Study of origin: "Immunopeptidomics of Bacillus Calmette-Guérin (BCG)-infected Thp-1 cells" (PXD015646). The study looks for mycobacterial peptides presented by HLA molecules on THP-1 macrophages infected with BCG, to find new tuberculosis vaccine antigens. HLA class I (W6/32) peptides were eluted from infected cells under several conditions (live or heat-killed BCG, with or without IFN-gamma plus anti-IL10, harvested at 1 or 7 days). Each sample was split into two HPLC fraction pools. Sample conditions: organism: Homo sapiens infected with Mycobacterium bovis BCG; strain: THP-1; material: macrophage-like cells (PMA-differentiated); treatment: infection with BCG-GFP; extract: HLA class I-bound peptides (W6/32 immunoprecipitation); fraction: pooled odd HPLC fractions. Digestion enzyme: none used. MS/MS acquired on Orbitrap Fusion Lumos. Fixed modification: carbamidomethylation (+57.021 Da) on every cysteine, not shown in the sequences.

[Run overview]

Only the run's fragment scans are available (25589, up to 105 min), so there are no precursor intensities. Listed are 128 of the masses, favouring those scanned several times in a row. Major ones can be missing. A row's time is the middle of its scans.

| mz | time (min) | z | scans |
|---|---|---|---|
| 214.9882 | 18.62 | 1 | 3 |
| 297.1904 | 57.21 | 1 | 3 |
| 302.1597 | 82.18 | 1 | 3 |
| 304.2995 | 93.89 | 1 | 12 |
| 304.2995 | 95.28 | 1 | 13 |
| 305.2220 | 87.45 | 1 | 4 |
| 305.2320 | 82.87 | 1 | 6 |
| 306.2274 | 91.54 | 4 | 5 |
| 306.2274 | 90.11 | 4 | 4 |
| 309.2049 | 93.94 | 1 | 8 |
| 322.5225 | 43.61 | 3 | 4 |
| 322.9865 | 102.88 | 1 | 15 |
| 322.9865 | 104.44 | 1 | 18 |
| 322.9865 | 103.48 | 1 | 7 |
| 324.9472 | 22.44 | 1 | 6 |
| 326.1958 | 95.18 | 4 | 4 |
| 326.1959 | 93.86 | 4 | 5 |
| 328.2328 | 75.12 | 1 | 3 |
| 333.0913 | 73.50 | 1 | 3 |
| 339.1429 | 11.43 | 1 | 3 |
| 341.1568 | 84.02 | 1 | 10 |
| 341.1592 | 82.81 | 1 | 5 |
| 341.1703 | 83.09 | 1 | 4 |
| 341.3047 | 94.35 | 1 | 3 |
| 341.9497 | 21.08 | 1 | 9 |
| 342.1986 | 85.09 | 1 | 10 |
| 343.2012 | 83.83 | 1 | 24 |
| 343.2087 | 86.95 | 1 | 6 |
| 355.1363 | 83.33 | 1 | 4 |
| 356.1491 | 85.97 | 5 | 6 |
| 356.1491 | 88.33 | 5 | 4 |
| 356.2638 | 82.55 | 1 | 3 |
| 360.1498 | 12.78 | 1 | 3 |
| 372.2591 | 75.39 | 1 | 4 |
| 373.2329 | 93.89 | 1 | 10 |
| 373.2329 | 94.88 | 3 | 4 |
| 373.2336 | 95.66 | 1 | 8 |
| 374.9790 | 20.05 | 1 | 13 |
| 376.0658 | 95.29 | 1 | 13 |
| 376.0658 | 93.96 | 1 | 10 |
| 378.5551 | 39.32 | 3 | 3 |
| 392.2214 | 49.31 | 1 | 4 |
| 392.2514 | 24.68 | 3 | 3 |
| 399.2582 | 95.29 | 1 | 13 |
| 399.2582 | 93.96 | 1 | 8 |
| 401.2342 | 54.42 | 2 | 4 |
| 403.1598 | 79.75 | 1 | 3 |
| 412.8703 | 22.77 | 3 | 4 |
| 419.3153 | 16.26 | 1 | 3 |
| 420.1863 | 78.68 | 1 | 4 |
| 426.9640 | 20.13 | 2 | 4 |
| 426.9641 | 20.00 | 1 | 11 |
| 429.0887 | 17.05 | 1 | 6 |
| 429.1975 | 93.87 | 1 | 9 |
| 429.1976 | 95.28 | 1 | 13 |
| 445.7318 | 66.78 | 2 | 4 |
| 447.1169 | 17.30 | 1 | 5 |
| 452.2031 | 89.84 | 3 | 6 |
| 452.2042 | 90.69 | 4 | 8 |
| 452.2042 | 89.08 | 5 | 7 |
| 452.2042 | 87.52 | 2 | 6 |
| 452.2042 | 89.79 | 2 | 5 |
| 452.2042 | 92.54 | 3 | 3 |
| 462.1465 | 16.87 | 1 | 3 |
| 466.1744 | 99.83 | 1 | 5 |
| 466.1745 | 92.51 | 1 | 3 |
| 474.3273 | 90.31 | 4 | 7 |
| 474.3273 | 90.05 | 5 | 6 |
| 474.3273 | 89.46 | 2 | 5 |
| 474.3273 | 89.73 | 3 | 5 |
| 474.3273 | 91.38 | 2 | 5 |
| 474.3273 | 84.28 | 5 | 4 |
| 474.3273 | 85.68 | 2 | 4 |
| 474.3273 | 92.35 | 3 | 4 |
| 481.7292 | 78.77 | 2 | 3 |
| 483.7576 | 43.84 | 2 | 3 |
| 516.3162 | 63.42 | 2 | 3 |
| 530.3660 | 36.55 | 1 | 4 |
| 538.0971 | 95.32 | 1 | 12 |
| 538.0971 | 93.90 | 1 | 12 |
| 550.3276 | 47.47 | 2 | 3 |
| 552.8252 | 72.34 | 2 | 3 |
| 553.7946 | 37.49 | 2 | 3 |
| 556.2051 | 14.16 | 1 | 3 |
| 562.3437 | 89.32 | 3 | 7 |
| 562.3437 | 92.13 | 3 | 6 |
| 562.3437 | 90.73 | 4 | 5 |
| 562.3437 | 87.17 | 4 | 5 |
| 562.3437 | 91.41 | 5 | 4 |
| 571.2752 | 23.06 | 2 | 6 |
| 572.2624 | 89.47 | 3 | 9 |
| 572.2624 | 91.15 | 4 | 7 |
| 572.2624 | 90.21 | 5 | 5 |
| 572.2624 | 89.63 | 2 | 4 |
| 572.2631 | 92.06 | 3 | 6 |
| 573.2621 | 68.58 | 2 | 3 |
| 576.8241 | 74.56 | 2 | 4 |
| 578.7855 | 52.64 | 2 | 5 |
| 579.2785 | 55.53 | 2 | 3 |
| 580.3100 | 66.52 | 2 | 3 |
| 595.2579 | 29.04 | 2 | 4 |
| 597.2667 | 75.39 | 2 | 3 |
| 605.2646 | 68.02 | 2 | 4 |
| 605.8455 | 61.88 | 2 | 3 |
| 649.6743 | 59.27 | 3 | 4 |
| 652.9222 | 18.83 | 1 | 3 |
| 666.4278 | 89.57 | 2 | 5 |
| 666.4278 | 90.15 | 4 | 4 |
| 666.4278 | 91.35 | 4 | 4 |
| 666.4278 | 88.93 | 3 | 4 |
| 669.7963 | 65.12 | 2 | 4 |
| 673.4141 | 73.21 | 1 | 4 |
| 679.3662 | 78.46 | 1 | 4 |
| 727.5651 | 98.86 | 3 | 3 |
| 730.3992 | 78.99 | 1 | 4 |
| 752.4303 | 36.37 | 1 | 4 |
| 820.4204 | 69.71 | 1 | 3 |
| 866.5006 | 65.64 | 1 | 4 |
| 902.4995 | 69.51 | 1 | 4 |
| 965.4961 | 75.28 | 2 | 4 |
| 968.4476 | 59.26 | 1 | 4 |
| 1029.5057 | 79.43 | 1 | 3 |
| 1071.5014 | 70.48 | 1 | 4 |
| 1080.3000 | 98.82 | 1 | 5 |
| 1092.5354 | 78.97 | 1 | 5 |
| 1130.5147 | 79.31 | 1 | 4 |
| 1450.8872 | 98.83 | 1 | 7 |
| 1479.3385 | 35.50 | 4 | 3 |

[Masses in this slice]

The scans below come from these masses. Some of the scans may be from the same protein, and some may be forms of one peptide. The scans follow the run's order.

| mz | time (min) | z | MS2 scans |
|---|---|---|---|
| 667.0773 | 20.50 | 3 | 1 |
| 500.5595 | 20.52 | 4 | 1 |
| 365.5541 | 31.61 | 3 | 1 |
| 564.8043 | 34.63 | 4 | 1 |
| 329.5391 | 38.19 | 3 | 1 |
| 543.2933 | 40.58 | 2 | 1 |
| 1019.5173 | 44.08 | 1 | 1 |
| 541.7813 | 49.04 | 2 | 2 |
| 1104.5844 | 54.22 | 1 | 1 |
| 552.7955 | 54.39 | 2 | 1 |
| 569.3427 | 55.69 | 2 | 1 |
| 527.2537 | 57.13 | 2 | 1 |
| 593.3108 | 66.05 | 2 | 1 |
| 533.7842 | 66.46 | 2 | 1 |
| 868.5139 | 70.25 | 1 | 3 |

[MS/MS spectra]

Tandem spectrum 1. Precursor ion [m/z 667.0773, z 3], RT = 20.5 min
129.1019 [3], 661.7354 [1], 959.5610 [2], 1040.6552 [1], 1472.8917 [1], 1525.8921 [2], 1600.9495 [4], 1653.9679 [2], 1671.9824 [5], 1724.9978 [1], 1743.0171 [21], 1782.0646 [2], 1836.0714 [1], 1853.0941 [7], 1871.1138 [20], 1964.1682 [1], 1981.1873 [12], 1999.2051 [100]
Explained peaks: 129.1019 b2++, 959.5610 y9+, 1040.6552 b11+, 1472.8917 y14+, 1600.9495 y16+, 1653.9679 b17+, 1671.9824 y17+, 1724.9978 y18-H2O+, 1743.0171 y18+, 1782.0646 b18+, 1836.0714 b19-NH3+, 1853.0941 b19+, 1871.1138 y19+, 1999.2051 prec+
Best hit: KKAAGAGKVTKSAQKAQKAK
Certainty: 0.99
Source protein: Elongation factor 1-alpha 1 (EEF1A1, P68104, Homo sapiens) (or a close relative)

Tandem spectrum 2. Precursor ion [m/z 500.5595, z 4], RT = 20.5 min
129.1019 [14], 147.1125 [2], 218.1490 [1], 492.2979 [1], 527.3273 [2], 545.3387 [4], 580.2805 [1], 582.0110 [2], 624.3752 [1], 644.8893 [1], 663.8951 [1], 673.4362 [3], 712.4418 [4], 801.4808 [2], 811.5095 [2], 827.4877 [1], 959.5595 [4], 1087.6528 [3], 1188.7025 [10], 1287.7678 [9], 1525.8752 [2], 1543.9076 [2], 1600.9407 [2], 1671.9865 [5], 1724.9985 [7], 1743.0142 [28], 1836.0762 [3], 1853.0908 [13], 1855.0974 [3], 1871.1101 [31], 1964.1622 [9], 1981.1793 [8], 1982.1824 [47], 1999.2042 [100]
Same neutral mass as scan 1, in a different charge state and at about the same time. The peaks in common include that scan's b2++, b19+, y9+, y16+, y17+, y18+ and y19+.
Explained peaks: 129.1019 b2++, 147.1125 y1+, 218.1490 y2+, 527.3273 b6+, 545.3387 y5+, 624.3752 y19+++, 663.8951 b14++, 673.4362 y6+, 712.4418 b8+, 811.5095 b9+, 827.4877 b17++, 959.5595 y9+, 1087.6528 y10+, 1188.7025 y11+, 1287.7678 y12+, 1543.9076 y15+, 1600.9407 y16+, 1671.9865 y17+, 1724.9985 y18-H2O+, 1743.0142 y18+, 1836.0762 b19-NH3+, 1853.0908 b19+, 1871.1101 y19+, 1999.2042 prec+
Best hit: KKAAGAGKVTKSAQKAQKAK
Certainty: 0.99
Source protein: Elongation factor 1-alpha 1 (EEF1A1, P68104, Homo sapiens) (or a close relative)

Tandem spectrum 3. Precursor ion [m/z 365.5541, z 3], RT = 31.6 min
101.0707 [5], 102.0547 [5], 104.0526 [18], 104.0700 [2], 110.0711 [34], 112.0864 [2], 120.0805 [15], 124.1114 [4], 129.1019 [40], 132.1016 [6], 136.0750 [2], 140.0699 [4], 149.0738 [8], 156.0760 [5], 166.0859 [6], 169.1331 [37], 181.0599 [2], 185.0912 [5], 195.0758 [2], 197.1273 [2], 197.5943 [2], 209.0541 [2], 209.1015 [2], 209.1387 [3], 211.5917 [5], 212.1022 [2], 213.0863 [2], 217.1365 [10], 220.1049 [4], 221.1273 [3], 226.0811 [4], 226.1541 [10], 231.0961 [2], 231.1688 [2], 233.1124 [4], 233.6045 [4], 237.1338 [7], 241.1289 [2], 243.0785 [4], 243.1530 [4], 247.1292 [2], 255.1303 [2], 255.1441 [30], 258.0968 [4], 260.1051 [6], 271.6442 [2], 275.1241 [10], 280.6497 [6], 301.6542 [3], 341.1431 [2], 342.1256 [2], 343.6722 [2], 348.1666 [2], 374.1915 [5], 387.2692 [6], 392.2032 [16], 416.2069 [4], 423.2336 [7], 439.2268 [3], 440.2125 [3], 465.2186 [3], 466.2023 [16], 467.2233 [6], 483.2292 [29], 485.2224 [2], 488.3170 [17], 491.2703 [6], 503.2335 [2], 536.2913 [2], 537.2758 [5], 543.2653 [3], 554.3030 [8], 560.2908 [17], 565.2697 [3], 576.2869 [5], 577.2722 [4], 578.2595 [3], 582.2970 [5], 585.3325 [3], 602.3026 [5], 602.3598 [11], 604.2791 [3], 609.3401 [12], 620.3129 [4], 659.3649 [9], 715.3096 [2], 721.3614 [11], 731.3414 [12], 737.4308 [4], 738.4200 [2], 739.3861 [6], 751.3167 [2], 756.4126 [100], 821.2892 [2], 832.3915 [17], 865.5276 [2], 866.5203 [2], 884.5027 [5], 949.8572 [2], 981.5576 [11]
Explained peaks: 110.0711 immonium H, 112.0864 immonium R-NH3, 120.0805 immonium F, 166.0859 y1+, 271.6442 y4-H2O++, 280.6497 y4++, 423.2336 y3+, 543.2653 y4-NH3+, 560.2908 y4+, 659.3649 y5+, 739.3861 y6-NH3+, 756.4126 y6+, 884.5027 y7+, 981.5576 y8+
Best hit: IPKPVHTRF
Certainty: 0.99
Source protein: Zinc finger CCHC domain-containing protein 8 (ZCCHC8, Q6NZY4, Homo sapiens)

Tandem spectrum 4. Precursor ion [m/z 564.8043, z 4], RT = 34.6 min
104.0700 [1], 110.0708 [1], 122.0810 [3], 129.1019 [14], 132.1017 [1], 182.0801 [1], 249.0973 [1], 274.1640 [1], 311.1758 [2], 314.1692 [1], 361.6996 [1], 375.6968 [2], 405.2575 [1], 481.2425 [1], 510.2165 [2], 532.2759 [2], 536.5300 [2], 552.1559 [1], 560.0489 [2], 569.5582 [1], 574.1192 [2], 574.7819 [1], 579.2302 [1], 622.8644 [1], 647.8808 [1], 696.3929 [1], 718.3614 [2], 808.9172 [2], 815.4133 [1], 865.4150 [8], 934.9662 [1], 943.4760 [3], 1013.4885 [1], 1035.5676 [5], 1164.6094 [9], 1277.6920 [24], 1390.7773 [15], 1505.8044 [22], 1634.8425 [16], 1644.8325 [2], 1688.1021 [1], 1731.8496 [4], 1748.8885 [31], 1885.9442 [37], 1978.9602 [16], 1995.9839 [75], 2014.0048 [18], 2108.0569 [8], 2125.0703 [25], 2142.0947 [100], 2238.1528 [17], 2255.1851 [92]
Explained peaks: -
Best hit: unassigned

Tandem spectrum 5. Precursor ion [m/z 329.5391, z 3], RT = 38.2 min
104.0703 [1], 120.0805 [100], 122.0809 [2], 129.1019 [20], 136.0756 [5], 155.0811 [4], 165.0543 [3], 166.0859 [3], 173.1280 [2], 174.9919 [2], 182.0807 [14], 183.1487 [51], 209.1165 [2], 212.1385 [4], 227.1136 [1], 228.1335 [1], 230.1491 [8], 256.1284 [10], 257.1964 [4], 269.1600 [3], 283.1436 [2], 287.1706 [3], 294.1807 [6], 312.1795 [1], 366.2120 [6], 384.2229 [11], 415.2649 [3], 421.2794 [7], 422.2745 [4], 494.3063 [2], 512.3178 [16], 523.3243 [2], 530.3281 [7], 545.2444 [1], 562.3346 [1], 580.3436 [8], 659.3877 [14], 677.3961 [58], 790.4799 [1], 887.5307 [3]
Explained peaks: 120.0805 immonium F, 155.0811 int(PG), 166.0859 y1+, 212.1385 int(TK-H2O), 230.1491 int(TK), 256.1284 int(PGT), 257.1964 int(KK), 269.1600 int(GTK-H2O), 287.1706 int(GTK), 294.1807 y2+, 384.2229 int(PGTK), 415.2649 int(GTKK), 422.2745 y3+, 512.3178 int(PGTKK), 523.3243 y4+, 562.3346 y5-H2O+, 580.3436 y5+, 659.3877 y6-H2O+, 677.3961 y6+, 790.4799 y7+, 887.5307 y8+
Best hit: VPIPGTKKF
Certainty: 0.99
Source protein: Protein-arginine deiminase type-2 (PADI2, Q9Y2J8, Homo sapiens)

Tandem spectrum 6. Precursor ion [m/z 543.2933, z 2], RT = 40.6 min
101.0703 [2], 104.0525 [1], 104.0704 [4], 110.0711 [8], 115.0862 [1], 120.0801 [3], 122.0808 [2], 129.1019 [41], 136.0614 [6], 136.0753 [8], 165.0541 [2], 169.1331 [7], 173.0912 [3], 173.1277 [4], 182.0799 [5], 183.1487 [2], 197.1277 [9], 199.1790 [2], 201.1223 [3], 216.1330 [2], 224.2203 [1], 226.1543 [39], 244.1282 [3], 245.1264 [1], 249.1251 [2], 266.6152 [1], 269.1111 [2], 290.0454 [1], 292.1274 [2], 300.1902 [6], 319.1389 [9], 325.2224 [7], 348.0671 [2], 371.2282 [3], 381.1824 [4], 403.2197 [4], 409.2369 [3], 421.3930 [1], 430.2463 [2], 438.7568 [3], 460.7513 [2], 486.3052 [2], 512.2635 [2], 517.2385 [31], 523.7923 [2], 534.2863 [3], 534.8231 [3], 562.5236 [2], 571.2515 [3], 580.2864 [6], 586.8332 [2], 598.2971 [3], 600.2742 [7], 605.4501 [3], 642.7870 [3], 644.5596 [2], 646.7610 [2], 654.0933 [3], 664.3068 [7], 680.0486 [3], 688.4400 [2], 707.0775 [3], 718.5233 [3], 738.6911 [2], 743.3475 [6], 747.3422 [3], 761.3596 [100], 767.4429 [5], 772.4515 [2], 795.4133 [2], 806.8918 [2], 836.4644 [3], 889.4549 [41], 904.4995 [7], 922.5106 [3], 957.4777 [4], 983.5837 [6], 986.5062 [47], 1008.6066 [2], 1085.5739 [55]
Explained peaks: 110.0711 immonium H, 120.0801 immonium F, 136.0753 immonium Y, 169.1331 a2+, 182.0799 y1+, 197.1277 b2+, 226.1543 int(PK), 245.1264 int(PF), 319.1389 y2+, 325.2224 b3+, 381.1824 y6++, 517.2385 y4+, 534.2863 prec-H2O++, 580.2864 int(PFPTH), 664.3068 y5+, 743.3475 y6-H2O+, 761.3596 y6+, 767.4429 b7+, 889.4549 y7+, 904.4995 b8+, 986.5062 y8+, 1085.5739 prec+
Best hit: VPKPFPTHY
Certainty: 0.99
Source protein: Poly(ADP-ribose) glycohydrolase (PARG, Q86W56, Homo sapiens)

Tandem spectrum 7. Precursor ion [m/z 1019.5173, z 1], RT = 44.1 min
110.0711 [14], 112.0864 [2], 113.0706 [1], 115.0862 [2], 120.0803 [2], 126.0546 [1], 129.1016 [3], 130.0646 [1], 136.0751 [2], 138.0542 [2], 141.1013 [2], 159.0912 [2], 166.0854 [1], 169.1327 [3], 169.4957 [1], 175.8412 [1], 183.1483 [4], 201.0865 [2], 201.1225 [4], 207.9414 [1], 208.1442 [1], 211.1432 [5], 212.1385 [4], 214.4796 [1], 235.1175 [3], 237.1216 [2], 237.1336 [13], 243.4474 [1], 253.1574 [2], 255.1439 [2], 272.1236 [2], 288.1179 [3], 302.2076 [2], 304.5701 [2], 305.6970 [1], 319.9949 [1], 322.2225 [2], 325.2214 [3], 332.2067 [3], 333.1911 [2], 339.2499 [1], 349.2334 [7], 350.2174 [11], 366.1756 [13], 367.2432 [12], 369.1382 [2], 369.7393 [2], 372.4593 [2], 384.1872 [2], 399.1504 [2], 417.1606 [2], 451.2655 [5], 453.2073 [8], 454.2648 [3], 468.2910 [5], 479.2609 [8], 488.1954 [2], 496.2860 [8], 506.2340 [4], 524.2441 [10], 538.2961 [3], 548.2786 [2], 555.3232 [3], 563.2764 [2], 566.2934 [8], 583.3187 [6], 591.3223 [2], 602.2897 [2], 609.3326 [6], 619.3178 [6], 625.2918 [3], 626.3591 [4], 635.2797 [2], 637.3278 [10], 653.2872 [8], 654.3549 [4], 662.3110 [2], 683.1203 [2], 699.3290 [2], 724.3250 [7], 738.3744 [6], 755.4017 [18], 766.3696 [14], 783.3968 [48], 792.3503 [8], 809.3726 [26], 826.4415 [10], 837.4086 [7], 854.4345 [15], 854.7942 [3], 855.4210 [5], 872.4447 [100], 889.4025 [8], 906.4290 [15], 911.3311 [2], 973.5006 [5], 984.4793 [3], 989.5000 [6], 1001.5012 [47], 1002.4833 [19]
Explained peaks: 112.0864 immonium R-NH3, 120.0803 immonium F, 166.0854 y1+, 183.1483 a2+, 201.0865 int(AE), 211.1432 b2+, 237.1216 y2+, 272.1236 int(AEA), 288.1179 int(ESA), 339.2499 a3+, 367.2432 b3+, 417.1606 int(ESAE), 468.2910 a4+, 479.2609 b4-NH3+, 496.2860 b4+, 555.3232 a5+, 566.2934 b5-NH3+, 583.3187 b5+, 626.3591 a6+, 637.3278 b6-NH3+, 654.3549 b6+, 755.4017 a7+, 766.3696 b7-NH3+, 783.3968 b7+, 792.3503 y7-NH3+, 809.3726 y7+, 826.4415 a8+, 837.4086 b8-NH3+, 854.4345 b8+, 889.4025 y8-NH3+, 906.4290 y8+, 1001.5012 prec-H2O+, 1002.4833 prec-NH3+
Best hit: LPRESAEAF
Certainty: 0.99
Source protein: Purine nucleoside phosphorylase LACC1 (LACC1, Q8IV20, Homo sapiens)

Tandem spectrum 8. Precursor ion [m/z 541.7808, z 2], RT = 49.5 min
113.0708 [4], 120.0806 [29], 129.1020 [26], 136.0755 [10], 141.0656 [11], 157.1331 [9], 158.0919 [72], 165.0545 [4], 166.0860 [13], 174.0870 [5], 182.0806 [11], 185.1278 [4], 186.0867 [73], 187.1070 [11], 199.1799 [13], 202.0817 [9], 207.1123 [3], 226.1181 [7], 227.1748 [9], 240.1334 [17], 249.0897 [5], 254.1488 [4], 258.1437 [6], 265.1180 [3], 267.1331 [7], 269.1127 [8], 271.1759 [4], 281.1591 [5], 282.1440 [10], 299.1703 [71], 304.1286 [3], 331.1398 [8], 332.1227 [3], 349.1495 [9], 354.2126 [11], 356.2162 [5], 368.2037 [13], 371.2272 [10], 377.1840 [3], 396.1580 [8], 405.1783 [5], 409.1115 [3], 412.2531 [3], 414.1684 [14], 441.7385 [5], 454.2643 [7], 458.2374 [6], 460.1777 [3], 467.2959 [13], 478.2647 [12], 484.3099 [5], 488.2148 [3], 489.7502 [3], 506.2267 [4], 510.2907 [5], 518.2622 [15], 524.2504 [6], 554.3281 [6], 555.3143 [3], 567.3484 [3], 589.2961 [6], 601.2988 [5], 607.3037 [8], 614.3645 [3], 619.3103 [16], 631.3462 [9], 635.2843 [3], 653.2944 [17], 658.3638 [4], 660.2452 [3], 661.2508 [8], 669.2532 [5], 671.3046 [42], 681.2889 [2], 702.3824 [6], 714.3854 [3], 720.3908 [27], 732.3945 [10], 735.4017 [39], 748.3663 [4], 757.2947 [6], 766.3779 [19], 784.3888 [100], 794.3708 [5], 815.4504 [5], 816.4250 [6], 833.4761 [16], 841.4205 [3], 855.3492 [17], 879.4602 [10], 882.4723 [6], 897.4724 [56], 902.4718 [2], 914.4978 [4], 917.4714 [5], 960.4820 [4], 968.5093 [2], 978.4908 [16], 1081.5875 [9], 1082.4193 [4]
Explained peaks: 120.0806 immonium F, 157.1331 int(AI-CO), 158.0919 a2+, 166.0860 y1+, 185.1278 int(AI), 186.0867 b2+, 199.1799 int(IL-CO), 227.1748 int(IL), 240.1334 int(EK-H2O), 249.0897 int(M[Oxidation]T), 258.1437 int(EK), 267.1331 y2+, 271.1759 a3+, 281.1591 b3-H2O+, 282.1440 b3-NH3+, 299.1703 b3+, 356.2162 int(ILE), 371.2272 int(LEK), 377.1840 int(KM[Oxidation]T), 396.1580 y3-H2O+, 405.1783 int(EKM[Oxidation]), 412.2531 b4+, 414.1684 y3+, 478.2647 y4-CH4SO+, 484.3099 int(ILEK), 506.2267 int(EKM[Oxidation]T), 518.2622 int(LEKM[Oxidation]), 524.2504 y4-H2O+, 607.3037 y5-CH4SO+, 653.2944 y5-H2O+, 671.3046 y5+, 720.3908 y6-CH4SO+, 766.3779 y6-H2O+, 784.3888 y6+, 816.4250 b7+, 833.4761 y7-CH4SO+, 879.4602 y7-H2O+, 897.4724 y7+, 917.4714 b8+, 968.5093 y8+
Best hit: NAILEKM[Oxidation]TF
Certainty: 0.99
Source protein: Sodium/hydrogen exchanger 9 (SLC9A9, Q8IVB4, Homo sapiens)
Probable second peptide in the scan: NSFPQKISY [z=2] - 182.0806 y1+, 202.0817 b2+, 269.1127 y2+, 349.1495 b3+, 510.2907 y4+, 735.4017 y6+, 882.4723 y7+, 902.4718 b8+

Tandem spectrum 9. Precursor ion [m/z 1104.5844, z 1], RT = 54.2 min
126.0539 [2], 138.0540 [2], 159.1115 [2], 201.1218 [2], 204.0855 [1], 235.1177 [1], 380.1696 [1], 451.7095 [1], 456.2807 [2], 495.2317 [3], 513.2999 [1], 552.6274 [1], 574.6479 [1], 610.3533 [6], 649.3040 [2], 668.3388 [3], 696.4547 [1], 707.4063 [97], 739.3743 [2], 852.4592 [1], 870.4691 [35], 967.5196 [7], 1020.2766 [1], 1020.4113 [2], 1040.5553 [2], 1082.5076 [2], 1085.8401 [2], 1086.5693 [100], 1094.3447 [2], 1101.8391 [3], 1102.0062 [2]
Explained peaks: 235.1177 b2+, 456.2807 y5+, 495.2317 b4+, 513.2999 y6+, 610.3533 y7+, 649.3040 b6+, 707.4063 y8+, 870.4691 y9+, 967.5196 y10+, 1086.5693 prec-H2O+
Best hit: HPYPPGPGVAL
Certainty: 0.99
Source protein: Pleiotropic regulator 1 (PLRG1, O43660, Homo sapiens)

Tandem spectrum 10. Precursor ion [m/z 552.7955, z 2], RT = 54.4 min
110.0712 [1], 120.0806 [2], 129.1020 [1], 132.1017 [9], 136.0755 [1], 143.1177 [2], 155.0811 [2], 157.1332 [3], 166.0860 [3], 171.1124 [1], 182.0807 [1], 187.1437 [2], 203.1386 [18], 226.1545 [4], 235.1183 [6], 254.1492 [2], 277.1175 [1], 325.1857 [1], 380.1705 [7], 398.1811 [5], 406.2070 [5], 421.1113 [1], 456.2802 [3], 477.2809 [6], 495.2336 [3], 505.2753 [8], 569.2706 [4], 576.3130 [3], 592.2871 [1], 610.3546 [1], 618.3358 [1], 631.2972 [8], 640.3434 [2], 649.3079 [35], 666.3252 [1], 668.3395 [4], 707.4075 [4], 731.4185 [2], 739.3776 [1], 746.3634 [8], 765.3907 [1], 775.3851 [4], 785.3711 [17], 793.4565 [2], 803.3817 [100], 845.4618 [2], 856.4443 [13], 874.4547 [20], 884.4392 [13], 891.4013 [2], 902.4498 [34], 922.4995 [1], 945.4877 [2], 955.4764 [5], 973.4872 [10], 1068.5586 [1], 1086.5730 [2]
Same neutral mass as scan 9, in a different charge state and at about the same time. The peaks in common include that scan's b2+, b4+, b6+, y5+, y7+ and y8+.
Explained peaks: 110.0712 immonium H, 132.1017 y1+, 136.0755 immonium Y, 143.1177 int(VA-CO), 155.0811 int(PG), 171.1124 int(VA), 203.1386 y2+, 235.1183 b2+, 254.1492 int(PGV), 325.1857 int(PGVA), 380.1705 b3-H2O+, 398.1811 b3+, 406.2070 int(PPGPG), 456.2802 y5+, 495.2336 b4+, 505.2753 int(PPGPGV), 592.2871 b5+, 610.3546 y7+, 631.2972 b6-H2O+, 649.3079 b6+, 707.4075 y8+, 746.3634 b7+, 775.3851 a8+, 785.3711 b8-H2O+, 803.3817 b8+, 874.4547 a9+, 884.4392 b9-H2O+, 902.4498 b9+, 945.4877 a10+, 955.4764 b10-H2O+, 973.4872 b10+
Best hit: HPYPPGPGVAL
Certainty: 0.99
Source protein: Pleiotropic regulator 1 (PLRG1, O43660, Homo sapiens)

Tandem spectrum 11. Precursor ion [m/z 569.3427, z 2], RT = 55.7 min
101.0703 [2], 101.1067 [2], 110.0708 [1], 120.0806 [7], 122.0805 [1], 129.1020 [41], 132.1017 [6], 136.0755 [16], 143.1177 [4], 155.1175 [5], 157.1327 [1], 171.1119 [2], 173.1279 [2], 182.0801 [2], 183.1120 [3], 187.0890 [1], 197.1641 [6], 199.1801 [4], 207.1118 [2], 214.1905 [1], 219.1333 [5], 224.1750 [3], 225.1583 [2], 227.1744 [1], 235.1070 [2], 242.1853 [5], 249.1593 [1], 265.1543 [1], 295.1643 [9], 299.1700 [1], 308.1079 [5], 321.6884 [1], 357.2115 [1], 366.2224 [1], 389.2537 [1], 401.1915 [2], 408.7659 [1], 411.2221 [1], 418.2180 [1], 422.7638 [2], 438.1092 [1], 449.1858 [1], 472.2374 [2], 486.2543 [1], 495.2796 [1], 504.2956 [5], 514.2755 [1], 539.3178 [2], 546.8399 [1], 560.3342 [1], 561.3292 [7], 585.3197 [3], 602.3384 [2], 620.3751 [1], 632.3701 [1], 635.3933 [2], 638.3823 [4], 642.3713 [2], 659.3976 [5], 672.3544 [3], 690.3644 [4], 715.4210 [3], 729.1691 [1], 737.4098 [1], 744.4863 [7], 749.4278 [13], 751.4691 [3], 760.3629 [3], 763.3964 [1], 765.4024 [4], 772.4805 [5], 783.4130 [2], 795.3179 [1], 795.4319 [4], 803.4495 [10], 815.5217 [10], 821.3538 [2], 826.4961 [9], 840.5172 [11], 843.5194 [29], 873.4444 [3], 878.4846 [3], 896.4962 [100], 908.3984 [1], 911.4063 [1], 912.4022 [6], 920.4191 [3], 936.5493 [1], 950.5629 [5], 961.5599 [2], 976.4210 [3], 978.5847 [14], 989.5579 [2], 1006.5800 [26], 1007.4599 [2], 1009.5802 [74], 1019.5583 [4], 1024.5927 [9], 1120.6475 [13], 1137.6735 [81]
Explained peaks: 101.1067 a1+, 120.0806 immonium F, 132.1017 y1+, 136.0755 immonium Y, 207.1118 int(AY-CO), 214.1905 a2+, 224.1750 b2-H2O+, 225.1583 b2-NH3+, 235.1070 int(AY), 242.1853 b2+, 295.1643 y2+, 321.6884 b5-NH3++, 389.2537 b3+, 418.2180 int(FNR), 495.2796 b8-NH3++, 560.3342 prec-H2O++, 642.3713 b5-NH3+, 659.3976 b5+, 744.4863 a6+, 749.4278 y6+, 772.4805 b6+, 815.5217 a7+, 826.4961 b7-NH3+, 843.5194 b7+, 896.4962 y7+, 978.5847 a8+, 989.5579 b8-NH3+, 1006.5800 b8+, 1009.5802 y8+, 1137.6735 prec+
Best hit: KLFNRIAYL
Certainty: 0.99
Source protein: Zinc finger protein 766 (ZNF766, Q5HY98, Homo sapiens)

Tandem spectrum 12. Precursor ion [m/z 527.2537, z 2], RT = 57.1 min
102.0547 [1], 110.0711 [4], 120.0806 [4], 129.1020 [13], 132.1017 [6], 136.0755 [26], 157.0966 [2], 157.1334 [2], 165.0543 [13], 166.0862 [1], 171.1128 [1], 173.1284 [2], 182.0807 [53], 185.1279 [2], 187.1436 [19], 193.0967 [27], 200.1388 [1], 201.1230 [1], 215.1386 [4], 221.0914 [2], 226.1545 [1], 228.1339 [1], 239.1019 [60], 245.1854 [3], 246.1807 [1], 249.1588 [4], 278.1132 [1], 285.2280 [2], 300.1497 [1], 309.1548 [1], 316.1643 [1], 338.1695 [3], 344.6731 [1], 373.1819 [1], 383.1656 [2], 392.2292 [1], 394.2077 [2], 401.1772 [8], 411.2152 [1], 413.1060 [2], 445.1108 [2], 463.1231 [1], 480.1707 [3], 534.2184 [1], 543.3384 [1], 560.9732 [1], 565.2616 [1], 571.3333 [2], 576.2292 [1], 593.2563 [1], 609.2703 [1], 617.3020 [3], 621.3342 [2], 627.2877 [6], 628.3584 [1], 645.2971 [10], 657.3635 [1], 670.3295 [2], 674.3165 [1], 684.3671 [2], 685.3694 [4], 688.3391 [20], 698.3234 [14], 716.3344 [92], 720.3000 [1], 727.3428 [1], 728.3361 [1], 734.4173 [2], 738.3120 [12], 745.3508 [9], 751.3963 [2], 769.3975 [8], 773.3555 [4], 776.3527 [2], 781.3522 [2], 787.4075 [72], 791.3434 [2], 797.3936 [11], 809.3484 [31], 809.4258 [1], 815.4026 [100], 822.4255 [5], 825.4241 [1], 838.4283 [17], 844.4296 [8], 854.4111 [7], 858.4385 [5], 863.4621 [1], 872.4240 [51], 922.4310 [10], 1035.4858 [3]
Explained peaks: 102.0547 a1+, 120.0806 immonium F, 129.1020 int(VG-CO), 136.0755 immonium Y, 157.0966 int(VG), 171.1128 int(AV), 182.0807 y1+, 221.0914 y2-H2O+, 228.1339 int(AVG), 239.1019 y2+, 316.1643 int(PFA), 338.1695 y3+, 373.1819 a3+, 383.1656 b3-H2O+, 401.1772 b3+, 617.3020 a5+, 627.2877 b5-H2O+, 645.2971 b5+, 688.3391 a6+, 698.3234 b6-H2O+, 716.3344 b6+, 787.4075 a7+, 797.3936 b7-H2O+, 809.4258 y7+, 815.4026 b7+, 844.4296 a8+, 854.4111 b8-H2O+, 872.4240 b8+
Best hit: EDRPFAVGY
Certainty: 0.99
Source protein: Probable E3 ubiquitin-protein ligase HERC1 (HERC1, Q15751, Homo sapiens)

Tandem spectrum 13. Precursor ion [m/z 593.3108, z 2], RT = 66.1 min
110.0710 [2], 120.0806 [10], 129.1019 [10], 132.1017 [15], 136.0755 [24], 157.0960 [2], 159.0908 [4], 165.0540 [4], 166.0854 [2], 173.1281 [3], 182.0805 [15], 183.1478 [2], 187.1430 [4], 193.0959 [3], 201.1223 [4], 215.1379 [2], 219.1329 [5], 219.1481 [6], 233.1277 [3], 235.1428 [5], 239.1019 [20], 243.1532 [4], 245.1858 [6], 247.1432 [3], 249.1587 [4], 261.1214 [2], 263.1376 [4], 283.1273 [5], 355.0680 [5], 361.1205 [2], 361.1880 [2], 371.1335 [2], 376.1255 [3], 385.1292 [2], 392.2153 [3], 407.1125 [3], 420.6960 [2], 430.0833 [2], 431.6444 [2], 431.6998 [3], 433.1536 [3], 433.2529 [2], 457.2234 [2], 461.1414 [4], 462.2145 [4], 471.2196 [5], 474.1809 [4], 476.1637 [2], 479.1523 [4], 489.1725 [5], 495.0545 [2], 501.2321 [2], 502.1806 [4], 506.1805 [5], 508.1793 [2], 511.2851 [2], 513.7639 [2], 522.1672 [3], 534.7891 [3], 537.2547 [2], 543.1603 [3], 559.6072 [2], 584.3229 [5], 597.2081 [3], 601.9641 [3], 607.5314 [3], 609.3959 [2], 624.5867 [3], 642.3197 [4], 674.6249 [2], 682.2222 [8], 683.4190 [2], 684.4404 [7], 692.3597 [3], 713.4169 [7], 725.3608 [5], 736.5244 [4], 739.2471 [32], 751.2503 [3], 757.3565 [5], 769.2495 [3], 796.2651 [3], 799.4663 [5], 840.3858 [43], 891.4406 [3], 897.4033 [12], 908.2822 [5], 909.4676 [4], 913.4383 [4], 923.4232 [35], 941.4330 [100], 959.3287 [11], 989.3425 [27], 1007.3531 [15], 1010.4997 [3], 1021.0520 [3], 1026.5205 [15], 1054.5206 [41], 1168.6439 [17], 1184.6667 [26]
Explained peaks: 132.1017 y1+, 136.0755 immonium Y, 245.1858 y2+, 249.1587 a2+, 420.6960 b6++, 433.2529 b3+, 462.2145 b7-H2O++, 471.2196 b7++, 725.3608 b5+, 840.3858 b6+, 909.4676 y7+, 913.4383 a7+, 923.4232 b7-H2O+, 941.4330 b7+, 1026.5205 a8+, 1054.5206 b8+
Best hit: YLRYEDTLL
Certainty: 0.95
Source protein: Thioredoxin-interacting protein (TXNIP, Q9H3M7, Homo sapiens)

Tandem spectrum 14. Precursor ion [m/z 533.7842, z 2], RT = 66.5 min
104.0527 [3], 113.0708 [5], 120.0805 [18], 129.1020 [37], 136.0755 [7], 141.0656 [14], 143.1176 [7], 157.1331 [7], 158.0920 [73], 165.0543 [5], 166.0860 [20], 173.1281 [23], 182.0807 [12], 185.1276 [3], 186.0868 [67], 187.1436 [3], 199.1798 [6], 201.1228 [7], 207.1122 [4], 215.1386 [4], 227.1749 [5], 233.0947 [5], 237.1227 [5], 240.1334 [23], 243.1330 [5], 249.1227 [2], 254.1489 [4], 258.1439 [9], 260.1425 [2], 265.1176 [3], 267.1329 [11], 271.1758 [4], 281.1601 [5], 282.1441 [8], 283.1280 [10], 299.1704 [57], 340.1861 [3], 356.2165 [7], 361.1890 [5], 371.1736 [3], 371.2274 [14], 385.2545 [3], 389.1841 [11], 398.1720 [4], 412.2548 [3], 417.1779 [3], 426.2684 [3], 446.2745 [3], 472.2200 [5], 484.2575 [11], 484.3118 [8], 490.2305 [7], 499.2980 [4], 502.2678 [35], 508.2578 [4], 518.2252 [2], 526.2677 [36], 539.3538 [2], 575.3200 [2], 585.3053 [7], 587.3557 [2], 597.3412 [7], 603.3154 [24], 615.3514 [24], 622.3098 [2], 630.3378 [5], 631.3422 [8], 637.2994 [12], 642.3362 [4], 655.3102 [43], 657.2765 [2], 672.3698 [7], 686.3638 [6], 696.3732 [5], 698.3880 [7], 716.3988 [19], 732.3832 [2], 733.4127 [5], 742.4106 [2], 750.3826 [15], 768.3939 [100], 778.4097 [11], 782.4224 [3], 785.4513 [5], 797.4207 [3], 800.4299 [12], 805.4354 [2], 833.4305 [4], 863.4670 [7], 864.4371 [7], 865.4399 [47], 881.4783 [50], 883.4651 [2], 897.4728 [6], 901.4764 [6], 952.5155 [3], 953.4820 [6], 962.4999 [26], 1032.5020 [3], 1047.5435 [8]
Compared with scan 8, the neutral mass is about 15.99 Da lighter. Recurring here: scan 8's b2+, b3+, b4+, y1+ and y2+. Shifted by that mass: that scan's b7+ to 800.4299, b8+ to 901.4764, y3+ to 398.1720, y5+ to 655.3102, y6+ to 768.3939.
Explained peaks: 104.0527 immonium M, 120.0805 immonium F, 157.1331 int(AI-CO), 158.0920 a2+, 166.0860 y1+, 185.1276 int(AI), 186.0868 b2+, 199.1798 int(IL-CO), 215.1386 int(LE-CO), 227.1749 int(IL), 233.0947 int(MT), 240.1334 int(EK-H2O), 243.1330 int(LE), 249.1227 y2-H2O+, 258.1439 int(EK), 260.1425 int(KM), 267.1329 y2+, 271.1758 a3+, 281.1601 b3-H2O+, 282.1441 b3-NH3+, 299.1704 b3+, 356.2165 int(ILE), 361.1890 int(KMT), 371.1736 int(EKM-H2O), 371.2274 int(LEK), 389.1841 int(EKM), 398.1720 y3+, 412.2548 b4+, 484.3118 int(ILEK), 490.2305 int(EKMT), 502.2678 int(LEKM), 508.2578 y4-H2O+, 526.2677 y4+, 637.2994 y5-H2O+, 655.3102 y5+, 750.3826 y6-H2O+, 768.3939 y6+, 782.4224 b7-H2O+, 800.4299 b7+, 863.4670 y7-H2O+, 881.4783 y7+, 883.4651 b8-H2O+, 901.4764 b8+, 952.5155 y8+
Best hit: NAILEKMTF
Certainty: 0.99
Source protein: Sodium/hydrogen exchanger 9 (SLC9A9, Q8IVB4, Homo sapiens)

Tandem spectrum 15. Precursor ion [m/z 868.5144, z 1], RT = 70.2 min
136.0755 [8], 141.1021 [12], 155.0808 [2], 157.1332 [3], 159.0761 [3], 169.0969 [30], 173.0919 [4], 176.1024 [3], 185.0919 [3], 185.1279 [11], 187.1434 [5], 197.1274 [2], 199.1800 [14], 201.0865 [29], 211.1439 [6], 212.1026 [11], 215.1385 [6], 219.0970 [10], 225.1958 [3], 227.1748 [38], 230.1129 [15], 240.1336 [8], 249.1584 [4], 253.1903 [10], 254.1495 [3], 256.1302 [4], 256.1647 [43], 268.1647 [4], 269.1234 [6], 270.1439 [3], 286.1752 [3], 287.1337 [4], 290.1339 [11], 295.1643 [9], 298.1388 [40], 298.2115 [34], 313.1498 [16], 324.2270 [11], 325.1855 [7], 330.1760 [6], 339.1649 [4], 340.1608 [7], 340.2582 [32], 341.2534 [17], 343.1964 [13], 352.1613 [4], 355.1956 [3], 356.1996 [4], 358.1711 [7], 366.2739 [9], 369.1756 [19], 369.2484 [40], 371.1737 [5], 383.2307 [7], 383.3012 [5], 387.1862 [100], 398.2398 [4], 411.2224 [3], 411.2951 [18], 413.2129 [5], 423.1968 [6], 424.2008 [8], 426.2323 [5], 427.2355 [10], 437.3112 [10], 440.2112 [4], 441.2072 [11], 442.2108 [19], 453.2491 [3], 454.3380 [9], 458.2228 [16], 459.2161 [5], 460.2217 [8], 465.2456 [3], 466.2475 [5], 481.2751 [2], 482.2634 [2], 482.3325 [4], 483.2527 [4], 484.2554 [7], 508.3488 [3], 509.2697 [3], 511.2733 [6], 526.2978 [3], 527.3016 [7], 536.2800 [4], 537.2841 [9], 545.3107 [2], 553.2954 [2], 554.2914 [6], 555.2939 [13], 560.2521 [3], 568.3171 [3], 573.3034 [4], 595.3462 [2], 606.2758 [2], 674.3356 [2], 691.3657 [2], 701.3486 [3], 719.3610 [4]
Explained peaks: 157.1332 a2+, 185.1279 b2+, 201.0865 y2-H2O+, 219.0970 y2+, 240.1336 int(PAA), 290.1339 y3+, 298.2115 b3+, 341.2534 a4+, 369.1756 y4-H2O+, 369.2484 b4+, 387.1862 y4+, 411.2951 int(LLAL), 454.3380 a5+, 482.2634 y5-H2O+, 482.3325 b5+, 553.2954 y6-H2O+
Best hit: ALLALPAAE
Certainty: 0.99
Source protein: Type I polyketide synthase (J8J21_07430, A0ABD4PX19, Mycobacterium tuberculosis)

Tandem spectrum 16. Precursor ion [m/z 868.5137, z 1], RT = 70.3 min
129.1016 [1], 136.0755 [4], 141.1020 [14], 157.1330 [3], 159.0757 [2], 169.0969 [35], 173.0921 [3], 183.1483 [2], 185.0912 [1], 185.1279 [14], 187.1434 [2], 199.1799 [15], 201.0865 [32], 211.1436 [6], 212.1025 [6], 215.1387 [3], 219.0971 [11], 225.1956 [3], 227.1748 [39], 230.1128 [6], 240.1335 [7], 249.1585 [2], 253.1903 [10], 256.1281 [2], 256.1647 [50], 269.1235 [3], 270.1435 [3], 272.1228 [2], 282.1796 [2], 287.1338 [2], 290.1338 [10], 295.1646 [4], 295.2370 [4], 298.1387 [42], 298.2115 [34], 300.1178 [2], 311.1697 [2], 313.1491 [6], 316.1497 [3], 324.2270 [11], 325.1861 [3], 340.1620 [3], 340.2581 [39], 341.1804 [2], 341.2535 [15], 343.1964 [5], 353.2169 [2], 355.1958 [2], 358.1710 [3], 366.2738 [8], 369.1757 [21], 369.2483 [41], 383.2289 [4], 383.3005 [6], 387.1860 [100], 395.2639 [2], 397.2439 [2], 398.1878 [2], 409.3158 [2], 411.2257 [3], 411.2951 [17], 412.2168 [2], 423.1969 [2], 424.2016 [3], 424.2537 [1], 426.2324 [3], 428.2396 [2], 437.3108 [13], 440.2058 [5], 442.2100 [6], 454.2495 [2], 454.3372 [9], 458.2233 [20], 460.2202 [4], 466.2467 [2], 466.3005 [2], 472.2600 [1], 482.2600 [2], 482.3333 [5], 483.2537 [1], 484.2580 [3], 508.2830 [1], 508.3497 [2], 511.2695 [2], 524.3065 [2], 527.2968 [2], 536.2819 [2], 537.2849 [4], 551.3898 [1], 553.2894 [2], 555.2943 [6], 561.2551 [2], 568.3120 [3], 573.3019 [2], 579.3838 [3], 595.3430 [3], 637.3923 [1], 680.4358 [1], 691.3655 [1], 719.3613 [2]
Same precursor as scan 15 and at about the same time. Recurring here: scan 15's b2+, b3+, b4+, b5+, y2+, y3+ and y4+.
Explained peaks: 157.1330 a2+, 185.1279 b2+, 201.0865 y2-H2O+, 219.0971 y2+, 240.1335 int(PAA), 272.1228 y3-H2O+, 282.1796 int(ALP), 290.1338 y3+, 298.2115 b3+, 341.2535 a4+, 353.2169 int(ALPA), 369.1757 y4-H2O+, 369.2483 b4+, 387.1860 y4+, 395.2639 int(LALP), 411.2951 int(LLAL), 454.3372 a5+, 482.2600 y5-H2O+, 482.3333 b5+, 551.3898 a6+, 579.3838 b6+
Best hit: ALLALPAAE
Certainty: 0.99
Source protein: Type I polyketide synthase (J8J21_07430, A0ABD4PX19, Mycobacterium tuberculosis)

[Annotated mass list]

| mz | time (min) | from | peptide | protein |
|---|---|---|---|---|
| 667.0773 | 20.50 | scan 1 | KKAAGAGKVTKSAQKAQKAK | EEF1A1 (or a close relative) |
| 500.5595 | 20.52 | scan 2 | KKAAGAGKVTKSAQKAQKAK | EEF1A1 (or a close relative) |
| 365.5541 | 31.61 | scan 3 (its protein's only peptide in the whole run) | IPKPVHTRF | ZCCHC8 (rests on one peptide) |
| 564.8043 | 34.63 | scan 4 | unknown | - |
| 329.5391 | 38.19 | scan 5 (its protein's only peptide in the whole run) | VPIPGTKKF | PADI2 (rests on one peptide) |
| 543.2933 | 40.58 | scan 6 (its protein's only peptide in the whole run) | VPKPFPTHY | PARG (rests on one peptide) |
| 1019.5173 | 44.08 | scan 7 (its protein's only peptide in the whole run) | LPRESAEAF | LACC1 (rests on one peptide) |
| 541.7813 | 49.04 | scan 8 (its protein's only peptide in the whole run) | NAILEKM[Oxidation]TF | SLC9A9 (rests on one peptide) |
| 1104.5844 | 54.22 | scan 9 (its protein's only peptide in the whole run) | HPYPPGPGVAL | PLRG1 (rests on one peptide) |
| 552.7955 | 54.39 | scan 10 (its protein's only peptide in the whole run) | HPYPPGPGVAL | PLRG1 (rests on one peptide) |
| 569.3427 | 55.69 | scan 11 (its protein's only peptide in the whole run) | KLFNRIAYL | ZNF766 (rests on one peptide) |
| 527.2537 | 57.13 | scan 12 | EDRPFAVGY | HERC1 |
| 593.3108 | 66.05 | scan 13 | YLRYEDTLL | TXNIP |
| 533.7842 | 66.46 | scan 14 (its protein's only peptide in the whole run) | NAILEKMTF | SLC9A9 (rests on one peptide) |
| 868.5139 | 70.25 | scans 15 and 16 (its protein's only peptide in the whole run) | ALLALPAAE | Type I polyketide synthase (A0ABD4PX19) (rests on one peptide) |